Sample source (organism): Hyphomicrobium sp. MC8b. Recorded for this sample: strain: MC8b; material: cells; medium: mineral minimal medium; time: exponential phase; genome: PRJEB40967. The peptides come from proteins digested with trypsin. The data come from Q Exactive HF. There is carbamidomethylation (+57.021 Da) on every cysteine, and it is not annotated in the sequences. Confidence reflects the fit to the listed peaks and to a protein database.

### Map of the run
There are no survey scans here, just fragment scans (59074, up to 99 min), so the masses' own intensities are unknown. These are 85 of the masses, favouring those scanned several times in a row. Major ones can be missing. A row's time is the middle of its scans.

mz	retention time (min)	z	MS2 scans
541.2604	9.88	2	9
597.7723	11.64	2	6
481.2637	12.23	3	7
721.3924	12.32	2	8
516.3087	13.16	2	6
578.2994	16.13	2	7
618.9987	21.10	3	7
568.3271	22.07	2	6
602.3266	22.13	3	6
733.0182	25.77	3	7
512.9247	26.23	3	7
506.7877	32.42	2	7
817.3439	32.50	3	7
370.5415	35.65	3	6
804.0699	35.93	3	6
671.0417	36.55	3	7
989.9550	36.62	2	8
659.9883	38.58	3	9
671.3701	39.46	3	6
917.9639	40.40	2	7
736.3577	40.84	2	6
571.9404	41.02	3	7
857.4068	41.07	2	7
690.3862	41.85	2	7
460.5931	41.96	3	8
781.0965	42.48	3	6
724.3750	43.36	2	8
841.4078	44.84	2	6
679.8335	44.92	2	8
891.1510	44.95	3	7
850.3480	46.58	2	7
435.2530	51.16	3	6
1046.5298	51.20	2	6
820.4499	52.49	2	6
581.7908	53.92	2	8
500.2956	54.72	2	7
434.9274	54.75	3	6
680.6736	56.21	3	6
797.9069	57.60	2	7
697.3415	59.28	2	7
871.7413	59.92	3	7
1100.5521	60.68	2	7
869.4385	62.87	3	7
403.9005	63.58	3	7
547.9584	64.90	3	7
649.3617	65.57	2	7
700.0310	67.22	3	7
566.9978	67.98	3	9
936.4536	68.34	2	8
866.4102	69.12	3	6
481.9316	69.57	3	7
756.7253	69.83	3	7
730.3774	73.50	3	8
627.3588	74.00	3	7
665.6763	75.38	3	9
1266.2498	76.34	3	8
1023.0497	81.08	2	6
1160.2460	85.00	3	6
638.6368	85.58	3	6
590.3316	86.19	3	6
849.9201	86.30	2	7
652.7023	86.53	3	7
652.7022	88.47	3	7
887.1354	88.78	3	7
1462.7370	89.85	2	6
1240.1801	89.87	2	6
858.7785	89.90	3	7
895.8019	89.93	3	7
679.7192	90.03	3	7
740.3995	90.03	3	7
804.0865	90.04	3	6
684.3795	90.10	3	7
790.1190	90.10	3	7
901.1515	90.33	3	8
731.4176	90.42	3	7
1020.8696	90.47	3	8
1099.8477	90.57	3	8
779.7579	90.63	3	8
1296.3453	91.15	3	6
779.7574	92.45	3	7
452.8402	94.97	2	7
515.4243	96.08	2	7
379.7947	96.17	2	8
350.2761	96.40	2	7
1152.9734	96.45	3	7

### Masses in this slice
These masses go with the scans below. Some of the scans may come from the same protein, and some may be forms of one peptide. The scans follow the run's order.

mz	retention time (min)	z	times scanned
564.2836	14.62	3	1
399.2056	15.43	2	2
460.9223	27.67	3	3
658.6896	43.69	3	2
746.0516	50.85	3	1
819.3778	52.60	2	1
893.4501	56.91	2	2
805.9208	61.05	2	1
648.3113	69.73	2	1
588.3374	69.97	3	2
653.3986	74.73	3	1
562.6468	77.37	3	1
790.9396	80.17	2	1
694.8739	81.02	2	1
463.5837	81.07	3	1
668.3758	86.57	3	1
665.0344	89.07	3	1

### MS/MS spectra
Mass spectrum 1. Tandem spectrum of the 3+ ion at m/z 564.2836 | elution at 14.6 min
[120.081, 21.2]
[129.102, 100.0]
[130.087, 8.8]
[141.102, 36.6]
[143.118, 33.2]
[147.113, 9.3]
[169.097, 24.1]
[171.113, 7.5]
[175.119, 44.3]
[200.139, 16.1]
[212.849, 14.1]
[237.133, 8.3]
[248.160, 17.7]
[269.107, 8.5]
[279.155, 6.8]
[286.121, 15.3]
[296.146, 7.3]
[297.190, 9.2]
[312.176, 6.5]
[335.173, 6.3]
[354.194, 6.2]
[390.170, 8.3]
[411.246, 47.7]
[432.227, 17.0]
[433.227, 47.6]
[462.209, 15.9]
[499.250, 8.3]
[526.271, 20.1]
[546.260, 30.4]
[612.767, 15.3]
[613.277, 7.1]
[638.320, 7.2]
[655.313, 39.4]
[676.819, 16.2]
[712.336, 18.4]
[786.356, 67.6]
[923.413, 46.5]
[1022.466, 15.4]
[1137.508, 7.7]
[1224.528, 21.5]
Annotated peaks: 175.119 (y1); 312.176 (y2); 411.246 (y3); 526.271 (y4); 655.313 (y5); 786.356 (y6); 923.413 (y7); 462.209 (y7²⁺); 1022.466 (y8); 1137.508 (y9); 1224.528 (y10); 612.767 (y10²⁺); 676.819 (y11²⁺); 712.336 (y12²⁺); 171.113 (b2); 143.118 (a2); 141.102 (internal AP-CO); 169.097 (internal AP); 200.139 (internal AK); 237.133 (internal VH); 269.107 (internal HM); 297.190 (internal PAK); 499.250 (internal PAKSD)
Ranked matches:
1. VAPAKSDVHMEDVHR (0.99)

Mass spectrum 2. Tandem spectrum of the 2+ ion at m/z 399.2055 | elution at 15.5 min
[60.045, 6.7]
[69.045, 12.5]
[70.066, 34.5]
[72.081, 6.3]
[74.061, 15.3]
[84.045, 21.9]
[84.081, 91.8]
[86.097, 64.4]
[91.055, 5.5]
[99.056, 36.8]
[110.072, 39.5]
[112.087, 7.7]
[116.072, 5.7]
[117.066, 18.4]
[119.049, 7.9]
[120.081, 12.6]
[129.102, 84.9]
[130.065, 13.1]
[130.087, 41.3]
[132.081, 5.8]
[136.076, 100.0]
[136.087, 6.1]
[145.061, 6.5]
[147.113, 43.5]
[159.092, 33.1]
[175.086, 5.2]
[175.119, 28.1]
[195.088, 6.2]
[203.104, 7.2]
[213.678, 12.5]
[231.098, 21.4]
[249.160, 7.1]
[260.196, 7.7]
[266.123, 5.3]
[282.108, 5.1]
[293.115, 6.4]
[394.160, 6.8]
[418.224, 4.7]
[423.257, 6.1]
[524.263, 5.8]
Annotated peaks: no ion series assigned
Ranked matches: unidentified

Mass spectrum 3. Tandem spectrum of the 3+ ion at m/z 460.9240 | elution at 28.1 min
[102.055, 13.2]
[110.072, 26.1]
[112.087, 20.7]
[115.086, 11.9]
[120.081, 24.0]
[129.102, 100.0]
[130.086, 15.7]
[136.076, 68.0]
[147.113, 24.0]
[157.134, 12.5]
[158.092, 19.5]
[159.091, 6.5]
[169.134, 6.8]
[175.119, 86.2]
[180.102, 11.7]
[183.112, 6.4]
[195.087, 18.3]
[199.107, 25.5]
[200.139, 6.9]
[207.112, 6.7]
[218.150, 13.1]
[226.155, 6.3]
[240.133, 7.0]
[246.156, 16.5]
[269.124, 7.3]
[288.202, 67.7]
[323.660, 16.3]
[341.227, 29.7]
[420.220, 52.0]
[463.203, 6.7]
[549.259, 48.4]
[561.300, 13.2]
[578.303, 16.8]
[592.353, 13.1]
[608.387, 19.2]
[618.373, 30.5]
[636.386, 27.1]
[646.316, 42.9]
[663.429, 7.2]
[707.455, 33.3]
Annotated peaks: 175.119 (y1); 420.220 (y4); 549.259 (y5); 646.316 (y6); 323.660 (y6²⁺); 341.227 (b3); 636.386 (b6); 158.092 (y1-NH3); 618.373 (b6-H2O); 157.134 (a2); 608.387 (a6); 102.055 (imm. E); 112.087 (imm. R-NH3)
Ranked matches:
1. AIRPPTVPEGTSR (0.95)

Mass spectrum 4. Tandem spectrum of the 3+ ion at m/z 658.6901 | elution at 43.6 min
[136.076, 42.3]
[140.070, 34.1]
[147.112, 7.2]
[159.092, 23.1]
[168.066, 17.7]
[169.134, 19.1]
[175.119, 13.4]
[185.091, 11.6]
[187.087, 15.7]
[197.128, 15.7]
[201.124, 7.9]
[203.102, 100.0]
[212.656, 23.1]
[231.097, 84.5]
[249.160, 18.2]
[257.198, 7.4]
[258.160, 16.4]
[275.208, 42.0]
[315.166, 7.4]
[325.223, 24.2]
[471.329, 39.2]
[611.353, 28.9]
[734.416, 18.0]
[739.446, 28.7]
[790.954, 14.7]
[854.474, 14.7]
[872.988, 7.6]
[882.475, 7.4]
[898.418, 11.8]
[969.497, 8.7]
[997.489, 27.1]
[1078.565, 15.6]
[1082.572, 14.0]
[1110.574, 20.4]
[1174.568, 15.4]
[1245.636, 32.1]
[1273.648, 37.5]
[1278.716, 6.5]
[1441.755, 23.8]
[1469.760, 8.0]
Annotated peaks: no ion series assigned
Ranked matches: no reliable match

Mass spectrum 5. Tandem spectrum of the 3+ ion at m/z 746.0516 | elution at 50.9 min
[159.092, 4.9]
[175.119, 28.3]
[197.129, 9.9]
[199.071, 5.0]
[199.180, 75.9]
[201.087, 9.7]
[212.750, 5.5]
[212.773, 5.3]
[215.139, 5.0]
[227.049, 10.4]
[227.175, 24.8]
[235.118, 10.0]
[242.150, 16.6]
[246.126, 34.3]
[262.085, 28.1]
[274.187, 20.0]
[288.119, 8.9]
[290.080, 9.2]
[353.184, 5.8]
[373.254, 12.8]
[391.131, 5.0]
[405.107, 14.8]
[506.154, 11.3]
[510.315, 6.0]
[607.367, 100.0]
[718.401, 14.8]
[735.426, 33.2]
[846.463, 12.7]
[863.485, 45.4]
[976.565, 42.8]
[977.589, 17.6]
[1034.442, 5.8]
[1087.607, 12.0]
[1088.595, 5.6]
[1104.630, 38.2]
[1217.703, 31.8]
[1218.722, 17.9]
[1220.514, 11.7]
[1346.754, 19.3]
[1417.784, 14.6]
Annotated peaks: 175.119 (y1); 274.187 (y2); 373.254 (y3); 510.315 (y4); 607.367 (y5); 735.426 (y6); 863.485 (y7); 976.565 (y8); 1104.630 (y9); 1217.703 (y10); 1346.754 (y11); 1417.784 (y12); 227.175 (b2); 718.401 (y6-NH3); 846.463 (y7-NH3); 1087.607 (y9-NH3); 199.180 (a2); 197.129 (internal IT-H2O); 201.087 (internal AE); 215.139 (internal IT); 235.118 (internal PH); 242.150 (internal LQ); 262.085 (internal TC); 288.119 (internal SAE); 290.080 (internal CE); 391.131 (internal TCE); 405.107 (internal CED); 506.154 (internal TCED)
Ranked matches:
1. IITCEDSAELQLQQPHVVR (0.99)

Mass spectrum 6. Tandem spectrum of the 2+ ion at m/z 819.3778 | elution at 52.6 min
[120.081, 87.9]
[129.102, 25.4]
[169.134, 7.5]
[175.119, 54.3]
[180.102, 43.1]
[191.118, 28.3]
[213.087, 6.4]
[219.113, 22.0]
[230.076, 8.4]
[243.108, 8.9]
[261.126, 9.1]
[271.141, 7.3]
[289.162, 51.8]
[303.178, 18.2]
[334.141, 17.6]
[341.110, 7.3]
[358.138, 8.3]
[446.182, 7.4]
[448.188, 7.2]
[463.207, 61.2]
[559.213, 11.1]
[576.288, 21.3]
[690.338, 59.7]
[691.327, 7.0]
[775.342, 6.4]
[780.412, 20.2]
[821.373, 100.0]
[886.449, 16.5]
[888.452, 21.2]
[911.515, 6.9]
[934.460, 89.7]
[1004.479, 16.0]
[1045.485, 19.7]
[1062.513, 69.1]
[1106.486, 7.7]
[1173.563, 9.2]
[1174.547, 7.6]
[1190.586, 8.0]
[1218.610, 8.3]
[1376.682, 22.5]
Annotated peaks: 175.119 (y1); 303.178 (y2); 463.207 (y3); 576.288 (y4); 690.338 (y5); 821.373 (y6); 934.460 (y7); 1062.513 (y8); 1190.586 (y9); 219.113 (b2); 334.141 (b3); 448.188 (b4); 446.182 (y3-NH3); 1045.485 (y8-NH3); 1173.563 (y9-NH3); 559.213 (b5-NH3); 191.118 (a2); 230.076 (internal DN); 243.108 (internal NQ); 358.138 (internal DNQ); 120.081 (imm. F)
Ranked matches:
1. FADNQQLMNICQR (0.99)

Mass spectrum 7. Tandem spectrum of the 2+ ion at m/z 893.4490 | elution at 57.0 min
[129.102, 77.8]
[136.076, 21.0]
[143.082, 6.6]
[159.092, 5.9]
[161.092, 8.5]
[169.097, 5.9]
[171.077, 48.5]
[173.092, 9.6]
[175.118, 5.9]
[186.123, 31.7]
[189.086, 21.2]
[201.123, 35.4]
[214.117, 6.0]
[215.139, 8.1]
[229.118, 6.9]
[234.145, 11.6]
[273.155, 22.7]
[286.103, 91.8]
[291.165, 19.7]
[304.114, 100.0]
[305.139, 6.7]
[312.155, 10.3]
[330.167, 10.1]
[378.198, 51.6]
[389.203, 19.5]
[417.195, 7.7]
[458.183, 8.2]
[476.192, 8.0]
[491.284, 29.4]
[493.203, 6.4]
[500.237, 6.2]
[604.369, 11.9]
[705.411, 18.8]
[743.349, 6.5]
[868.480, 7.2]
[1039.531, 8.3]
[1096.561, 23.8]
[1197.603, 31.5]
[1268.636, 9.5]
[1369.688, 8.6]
Annotated peaks: 234.145 (y2); 291.165 (y3); 378.198 (y4); 491.284 (y5); 604.369 (y6); 705.411 (y7); 868.480 (y8); 1039.531 (y10); 1096.561 (y11); 1197.603 (y12); 1268.636 (y13); 1369.688 (y14); 189.086 (b2); 304.114 (b3); 417.195 (b4); 273.155 (y3-H2O); 171.077 (b2-H2O); 286.103 (b3-H2O); 500.237 (b5-H2O); 161.092 (a2); 389.203 (a4); 173.092 (internal TA); 186.123 (internal GK); 201.123 (internal LS); 215.139 (internal IT); 229.118 (internal DI); 312.155 (internal TDI-H2O); 330.167 (internal TDI); 136.076 (imm. Y)
Ranked matches:
1. STDITATGGNYTLLSGKS (0.99)

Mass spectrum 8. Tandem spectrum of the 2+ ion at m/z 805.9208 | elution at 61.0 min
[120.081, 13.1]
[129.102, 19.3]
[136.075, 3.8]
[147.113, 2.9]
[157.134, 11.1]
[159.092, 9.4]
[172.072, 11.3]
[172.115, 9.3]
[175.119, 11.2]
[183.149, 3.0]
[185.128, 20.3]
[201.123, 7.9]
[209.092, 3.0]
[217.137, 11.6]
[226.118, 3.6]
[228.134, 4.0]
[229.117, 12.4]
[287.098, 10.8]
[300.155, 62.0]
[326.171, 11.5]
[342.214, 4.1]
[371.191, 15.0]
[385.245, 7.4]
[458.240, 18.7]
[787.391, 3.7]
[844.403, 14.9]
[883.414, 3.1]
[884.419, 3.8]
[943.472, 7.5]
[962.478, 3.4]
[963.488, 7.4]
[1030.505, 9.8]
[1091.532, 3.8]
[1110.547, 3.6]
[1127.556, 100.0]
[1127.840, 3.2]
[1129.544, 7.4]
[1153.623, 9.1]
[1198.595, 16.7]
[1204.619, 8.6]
Annotated peaks: 175.119 (y1); 844.403 (y7); 943.472 (y8); 1030.505 (y9); 1127.556 (y10); 1198.595 (y11); 185.128 (b2); 300.155 (b3); 157.134 (a2); 172.072 (internal GN); 201.123 (internal DL-CO); 226.118 (internal QP); 229.117 (internal DL); 371.191 (internal ADLA); 159.092 (imm. W)
Ranked matches:
1. LADLAPSVGNSQPWR (0.99)

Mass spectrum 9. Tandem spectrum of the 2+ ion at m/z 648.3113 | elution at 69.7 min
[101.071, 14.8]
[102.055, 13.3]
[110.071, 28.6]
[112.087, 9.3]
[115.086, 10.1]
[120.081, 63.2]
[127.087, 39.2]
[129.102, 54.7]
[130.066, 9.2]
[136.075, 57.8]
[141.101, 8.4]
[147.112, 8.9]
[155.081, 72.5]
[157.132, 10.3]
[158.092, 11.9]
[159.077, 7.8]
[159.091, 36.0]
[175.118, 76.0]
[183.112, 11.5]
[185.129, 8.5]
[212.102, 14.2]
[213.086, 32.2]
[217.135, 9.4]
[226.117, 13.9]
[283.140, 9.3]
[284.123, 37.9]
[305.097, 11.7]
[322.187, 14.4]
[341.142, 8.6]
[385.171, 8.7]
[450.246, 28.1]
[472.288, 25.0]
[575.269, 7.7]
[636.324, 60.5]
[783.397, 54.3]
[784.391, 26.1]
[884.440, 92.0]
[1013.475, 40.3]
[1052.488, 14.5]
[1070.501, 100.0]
Annotated peaks: 175.118 (y1); 322.187 (y2); 450.246 (y3); 636.324 (y4); 783.397 (y5); 884.440 (y6); 1013.475 (y7); 1070.501 (y8); 226.117 (b3); 283.140 (b4); 158.092 (y1-NH3); 1052.488 (y8-H2O); 101.071 (a2); 127.087 (internal GP-CO); 155.081 (internal GP); 212.102 (internal GPG); 284.123 (internal PGE); 385.171 (internal PGET); 102.055 (imm. E); 112.087 (imm. R-NH3); 120.081 (imm. F); 159.091 (imm. W)
Ranked matches:
1. AGPGETFWQFR (0.99)

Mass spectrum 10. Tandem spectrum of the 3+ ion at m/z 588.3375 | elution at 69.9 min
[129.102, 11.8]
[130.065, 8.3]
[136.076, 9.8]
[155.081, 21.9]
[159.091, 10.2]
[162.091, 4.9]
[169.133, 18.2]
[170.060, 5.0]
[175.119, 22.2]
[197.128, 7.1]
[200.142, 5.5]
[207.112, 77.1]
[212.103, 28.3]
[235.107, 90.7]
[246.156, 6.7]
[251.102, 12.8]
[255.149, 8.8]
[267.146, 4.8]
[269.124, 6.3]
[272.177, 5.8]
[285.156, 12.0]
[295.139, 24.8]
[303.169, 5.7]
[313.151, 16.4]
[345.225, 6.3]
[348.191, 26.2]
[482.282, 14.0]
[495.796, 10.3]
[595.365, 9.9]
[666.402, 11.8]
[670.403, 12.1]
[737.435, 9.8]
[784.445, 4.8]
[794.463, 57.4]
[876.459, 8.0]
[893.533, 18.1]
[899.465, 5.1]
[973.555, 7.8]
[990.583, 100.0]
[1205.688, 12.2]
Annotated peaks: no ion series assigned
Ranked matches: no peptide assigned

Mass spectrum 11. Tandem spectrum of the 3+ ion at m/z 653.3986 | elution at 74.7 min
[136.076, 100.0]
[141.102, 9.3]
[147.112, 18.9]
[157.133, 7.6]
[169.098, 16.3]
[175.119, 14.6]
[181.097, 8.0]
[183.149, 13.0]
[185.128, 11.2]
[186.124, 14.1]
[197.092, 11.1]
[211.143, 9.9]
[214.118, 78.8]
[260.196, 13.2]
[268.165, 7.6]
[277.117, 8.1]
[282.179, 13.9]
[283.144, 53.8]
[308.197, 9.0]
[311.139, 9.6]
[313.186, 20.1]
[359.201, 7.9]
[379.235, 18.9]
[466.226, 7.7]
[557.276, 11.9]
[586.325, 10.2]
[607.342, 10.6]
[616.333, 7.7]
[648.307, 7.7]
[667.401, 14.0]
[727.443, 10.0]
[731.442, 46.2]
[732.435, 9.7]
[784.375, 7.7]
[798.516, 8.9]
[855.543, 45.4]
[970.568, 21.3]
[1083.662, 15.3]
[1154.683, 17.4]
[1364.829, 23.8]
Annotated peaks: 147.112 (y1); 798.516 (y7); 855.543 (y8); 970.568 (y9); 1083.662 (y10); 1154.683 (y11); 1364.829 (y13); 731.442 (y14²⁺); 214.118 (b2); 313.186 (b3); 197.092 (b2-NH3); 186.124 (a2); 141.102 (internal AP-CO); 157.133 (internal IA-CO); 169.098 (internal AP); 183.149 (internal PL-CO); 185.128 (internal IA); 211.143 (internal PL); 282.179 (internal IAP); 308.197 (internal PPL); 379.235 (internal IAPP); 607.342 (internal PPLAID)
Ranked matches:
1. VNVIAPPLAIDGPALTIRK (0.99)

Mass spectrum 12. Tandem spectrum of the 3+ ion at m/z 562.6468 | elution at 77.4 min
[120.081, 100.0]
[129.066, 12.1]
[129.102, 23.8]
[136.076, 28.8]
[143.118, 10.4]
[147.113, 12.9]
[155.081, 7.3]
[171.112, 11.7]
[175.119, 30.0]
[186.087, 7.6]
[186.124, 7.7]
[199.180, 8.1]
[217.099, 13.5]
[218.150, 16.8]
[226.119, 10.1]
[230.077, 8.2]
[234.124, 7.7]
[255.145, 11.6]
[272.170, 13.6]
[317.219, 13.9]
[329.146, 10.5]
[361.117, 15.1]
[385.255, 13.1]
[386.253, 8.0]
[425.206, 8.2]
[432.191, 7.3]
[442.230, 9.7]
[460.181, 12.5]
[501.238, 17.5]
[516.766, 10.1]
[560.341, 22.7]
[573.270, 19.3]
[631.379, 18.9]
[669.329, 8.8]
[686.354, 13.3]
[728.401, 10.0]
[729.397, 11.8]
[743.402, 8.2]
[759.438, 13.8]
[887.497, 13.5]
Annotated peaks: 147.113 (y1); 218.150 (y2); 317.219 (y3); 560.341 (y6); 631.379 (y7); 759.438 (y9); 887.497 (y11); 361.117 (b3); 573.270 (b5); 686.354 (b6); 129.102 (y1-H2O); 669.329 (b6-NH3); 186.087 (internal GAG); 329.146 (internal DNV); 442.230 (internal DNVL)
Ranked matches:
1. MDNVLIIGAGAAGSVVAK (0.99)

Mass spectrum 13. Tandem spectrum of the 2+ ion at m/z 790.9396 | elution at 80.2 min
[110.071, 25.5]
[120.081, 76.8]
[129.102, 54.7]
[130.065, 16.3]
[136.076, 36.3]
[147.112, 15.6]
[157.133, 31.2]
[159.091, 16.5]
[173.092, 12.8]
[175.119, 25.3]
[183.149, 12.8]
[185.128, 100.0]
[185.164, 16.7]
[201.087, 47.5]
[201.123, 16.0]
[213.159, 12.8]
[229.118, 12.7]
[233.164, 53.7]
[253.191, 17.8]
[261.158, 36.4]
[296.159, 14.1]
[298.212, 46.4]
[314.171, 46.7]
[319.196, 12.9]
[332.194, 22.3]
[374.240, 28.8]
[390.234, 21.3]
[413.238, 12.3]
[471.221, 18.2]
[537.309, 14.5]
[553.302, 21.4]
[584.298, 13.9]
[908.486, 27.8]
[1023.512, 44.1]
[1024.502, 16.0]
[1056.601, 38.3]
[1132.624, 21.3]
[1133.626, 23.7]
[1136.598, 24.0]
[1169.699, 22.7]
Annotated peaks: 147.112 (y1); 319.196 (y3); 390.234 (y4); 553.302 (y5); 908.486 (y9); 1023.512 (y10); 1136.598 (y11); 185.128 (b2); 298.212 (b3); 129.102 (y1-H2O); 201.123 (y2-NH3); 157.133 (a2); 173.092 (internal AT); 229.118 (internal ID); 233.164 (internal LF-CO); 261.158 (internal LF); 332.194 (internal ALF); 374.240 (internal LFI); 120.081 (imm. F); 136.076 (imm. Y)
Ranked matches:
1. IALFIDGANLYATAK (0.99)

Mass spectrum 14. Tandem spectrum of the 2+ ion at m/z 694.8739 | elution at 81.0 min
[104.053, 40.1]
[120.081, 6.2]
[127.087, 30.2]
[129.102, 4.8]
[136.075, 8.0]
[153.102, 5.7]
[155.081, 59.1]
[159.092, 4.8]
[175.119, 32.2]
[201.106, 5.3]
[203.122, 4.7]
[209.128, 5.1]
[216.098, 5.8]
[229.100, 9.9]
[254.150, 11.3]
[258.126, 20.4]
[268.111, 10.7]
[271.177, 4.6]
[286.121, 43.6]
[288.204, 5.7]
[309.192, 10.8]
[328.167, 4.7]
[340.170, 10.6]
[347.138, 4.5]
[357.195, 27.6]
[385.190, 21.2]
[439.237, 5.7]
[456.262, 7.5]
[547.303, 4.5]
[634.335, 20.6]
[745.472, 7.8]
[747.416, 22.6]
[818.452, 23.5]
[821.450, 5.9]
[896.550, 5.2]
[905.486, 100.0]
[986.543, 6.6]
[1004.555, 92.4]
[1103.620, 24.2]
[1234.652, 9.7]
Annotated peaks: 175.119 (y1); 288.204 (y2); 547.303 (y4); 634.335 (y5); 747.416 (y6); 818.452 (y7); 905.486 (y8); 1004.555 (y9); 1103.620 (y10); 1234.652 (y11); 155.081 (b2); 286.121 (b3); 385.190 (b4); 271.177 (y2-NH3); 986.543 (y9-H2O); 268.111 (b3-H2O); 127.087 (a2); 258.126 (a3); 357.195 (a4); 201.106 (internal PM-CO); 216.098 (internal SQ); 229.100 (internal PM); 328.167 (internal PMV); 347.138 (internal SQM); 104.053 (imm. M)
Ranked matches:
1. GPMVVSALSQMLR (0.99)

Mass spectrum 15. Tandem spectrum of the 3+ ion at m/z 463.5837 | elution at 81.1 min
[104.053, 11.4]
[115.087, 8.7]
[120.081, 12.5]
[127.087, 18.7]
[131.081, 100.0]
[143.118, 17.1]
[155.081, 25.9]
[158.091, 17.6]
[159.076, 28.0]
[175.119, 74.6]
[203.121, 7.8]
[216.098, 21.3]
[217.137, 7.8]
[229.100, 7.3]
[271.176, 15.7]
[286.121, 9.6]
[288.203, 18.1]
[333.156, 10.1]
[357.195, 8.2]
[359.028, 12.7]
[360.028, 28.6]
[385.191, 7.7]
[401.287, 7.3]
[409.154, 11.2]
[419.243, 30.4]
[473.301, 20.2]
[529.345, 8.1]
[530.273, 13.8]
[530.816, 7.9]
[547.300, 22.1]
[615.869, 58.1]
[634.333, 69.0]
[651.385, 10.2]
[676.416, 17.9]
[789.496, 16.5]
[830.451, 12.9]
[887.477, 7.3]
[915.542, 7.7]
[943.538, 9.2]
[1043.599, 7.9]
The same neutral mass as scan 14, in a different charge state and at about the same time. Recurring here: scan 14's b2, b3, b4, y1, y2, y4 and y5.
Annotated peaks: 175.119 (y1); 288.203 (y2); 419.243 (y3); 547.300 (y4); 634.333 (y5); 155.081 (b2); 286.121 (b3); 385.191 (b4); 158.091 (y1-NH3); 271.176 (y2-NH3); 530.273 (y4-NH3); 887.477 (y8-H2O); 127.087 (a2); 357.195 (a4); 131.081 (internal SA-CO); 159.076 (internal SA); 216.098 (internal SQ); 229.100 (internal PM); 104.053 (imm. M)
Ranked matches:
1. GPMVVSALSQMLR (0.99)

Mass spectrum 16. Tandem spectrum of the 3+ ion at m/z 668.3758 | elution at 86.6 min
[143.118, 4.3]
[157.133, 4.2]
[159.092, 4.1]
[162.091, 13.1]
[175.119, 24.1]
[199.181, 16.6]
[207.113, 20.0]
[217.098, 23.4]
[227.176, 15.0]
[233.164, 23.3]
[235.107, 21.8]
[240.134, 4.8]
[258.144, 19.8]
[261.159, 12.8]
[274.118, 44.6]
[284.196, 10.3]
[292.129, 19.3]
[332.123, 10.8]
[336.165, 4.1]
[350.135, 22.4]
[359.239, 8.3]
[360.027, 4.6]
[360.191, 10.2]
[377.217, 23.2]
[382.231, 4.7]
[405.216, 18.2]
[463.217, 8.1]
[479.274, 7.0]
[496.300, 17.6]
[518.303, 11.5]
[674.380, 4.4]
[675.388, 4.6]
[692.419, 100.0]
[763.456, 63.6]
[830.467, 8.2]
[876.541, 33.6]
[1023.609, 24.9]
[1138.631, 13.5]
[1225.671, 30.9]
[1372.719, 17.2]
Annotated peaks: 175.119 (y1); 359.239 (y3); 496.300 (y4); 692.419 (y6); 763.456 (y7); 382.231 (y7²⁺); 876.541 (y8); 1023.609 (y9); 1138.631 (y10); 1225.671 (y11); 235.107 (b2); 292.129 (b3); 405.216 (b4); 479.274 (y4-NH3); 675.388 (y6-NH3); 217.098 (b2-H2O); 274.118 (b3-H2O); 207.113 (a2); 377.217 (a4); 199.181 (internal LI-CO); 227.176 (internal LI); 233.164 (internal LF-CO); 240.134 (internal SGL-H2O); 258.144 (internal SGL); 261.159 (internal LF); 284.196 (internal GLI); 332.123 (internal FSD-H2O); 350.135 (internal FSD); 463.217 (internal LFSD)
Ranked matches:
1. FSGLILFSDFLAPVHAIR (0.99)

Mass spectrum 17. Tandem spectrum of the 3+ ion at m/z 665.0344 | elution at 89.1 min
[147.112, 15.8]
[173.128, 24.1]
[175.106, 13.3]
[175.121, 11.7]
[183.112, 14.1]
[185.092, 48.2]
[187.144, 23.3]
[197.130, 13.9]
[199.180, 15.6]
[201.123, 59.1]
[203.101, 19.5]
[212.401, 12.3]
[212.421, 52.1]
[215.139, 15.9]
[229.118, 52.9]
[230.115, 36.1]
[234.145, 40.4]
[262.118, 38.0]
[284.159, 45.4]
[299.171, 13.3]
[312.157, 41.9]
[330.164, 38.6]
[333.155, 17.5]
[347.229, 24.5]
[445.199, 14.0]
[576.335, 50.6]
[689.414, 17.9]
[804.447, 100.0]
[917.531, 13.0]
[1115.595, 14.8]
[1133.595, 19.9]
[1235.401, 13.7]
Annotated peaks: 147.112 (y1); 234.145 (y2); 347.229 (y3); 576.335 (y5); 689.414 (y6); 804.447 (y7); 917.531 (y8); 1133.595 (y10); 203.101 (b2); 1115.595 (y10-H2O); 185.092 (b2-H2O); 284.159 (b3-H2O); 175.106 (a2); 173.128 (internal TV-CO); 183.112 (internal TV-H2O); 187.144 (internal TI-CO); 197.130 (internal TI-H2O); 201.123 (internal TV); 215.139 (internal TI); 229.118 (internal ID); 230.115 (internal TQ); 262.118 (internal FN); 299.171 (internal NAL); 312.157 (internal IDT-H2O); 330.164 (internal IDT); 333.155 (internal FNA)
Ranked matches:
1. TTVFNALIDTIDLTQLSK (0.99)

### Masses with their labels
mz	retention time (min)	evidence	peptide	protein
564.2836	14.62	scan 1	VAPAKSDVHMEDVHR	-
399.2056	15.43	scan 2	no label	-
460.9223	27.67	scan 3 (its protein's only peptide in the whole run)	AIRPPTVPEGTSR	8-amino-7-oxononanoate synthase (A0A1I7NS08) (rests on one peptide)
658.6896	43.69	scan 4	no label	-
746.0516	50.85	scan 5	IITCEDSAELQLQQPHVVR	Pilus assembly protein CpaF (A0A1I7MVH1)
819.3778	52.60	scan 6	FADNQQLMNICQR	Pilus assembly protein CpaF (A0A1I7MVH1)
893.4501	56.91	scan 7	STDITATGGNYTLLSGKS	-
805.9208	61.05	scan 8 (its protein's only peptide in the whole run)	LADLAPSVGNSQPWR	uroporphyrinogen-III C-methyltransferase (A0A1I7MVT6) (rests on one peptide)
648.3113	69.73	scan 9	AGPGETFWQFR	DUF58 domain-containing protein (A0A1I7N053)
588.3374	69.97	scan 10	no label	-
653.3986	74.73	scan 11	VNVIAPPLAIDGPALTIRK	Pilus assembly protein CpaF (A0A1I7MVH1)
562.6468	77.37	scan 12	MDNVLIIGAGAAGSVVAK	-
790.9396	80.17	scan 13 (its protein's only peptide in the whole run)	IALFIDGANLYATAK	NYN domain-containing protein (N0B8G4) (rests on one peptide)
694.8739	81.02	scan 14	GPMVVSALSQMLR	-
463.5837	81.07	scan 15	GPMVVSALSQMLR	-
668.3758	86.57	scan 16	FSGLILFSDFLAPVHAIR	DUF58 domain-containing protein (A0A1I7N053)
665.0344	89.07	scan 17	TTVFNALIDTIDLTQLSK	Pilus assembly protein CpaF (A0A1I7MVH1)

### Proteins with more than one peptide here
- Scans 5, 6, 11 and 17: 4 peptides of Pilus assembly protein CpaF (SAMN04488557_0455, A0A1I7MVH1, Hyphomicrobium facile). These scans cover residues 69-86, 168-180, 206-224 and 286-304 of its 497 residues.
- Scans 9 and 16: 2 peptides of DUF58 domain-containing protein (SAMN04488557_0913, A0A1I7N053, Hyphomicrobium facile). These scans cover residues 60-70 and 192-209 of its 332 residues.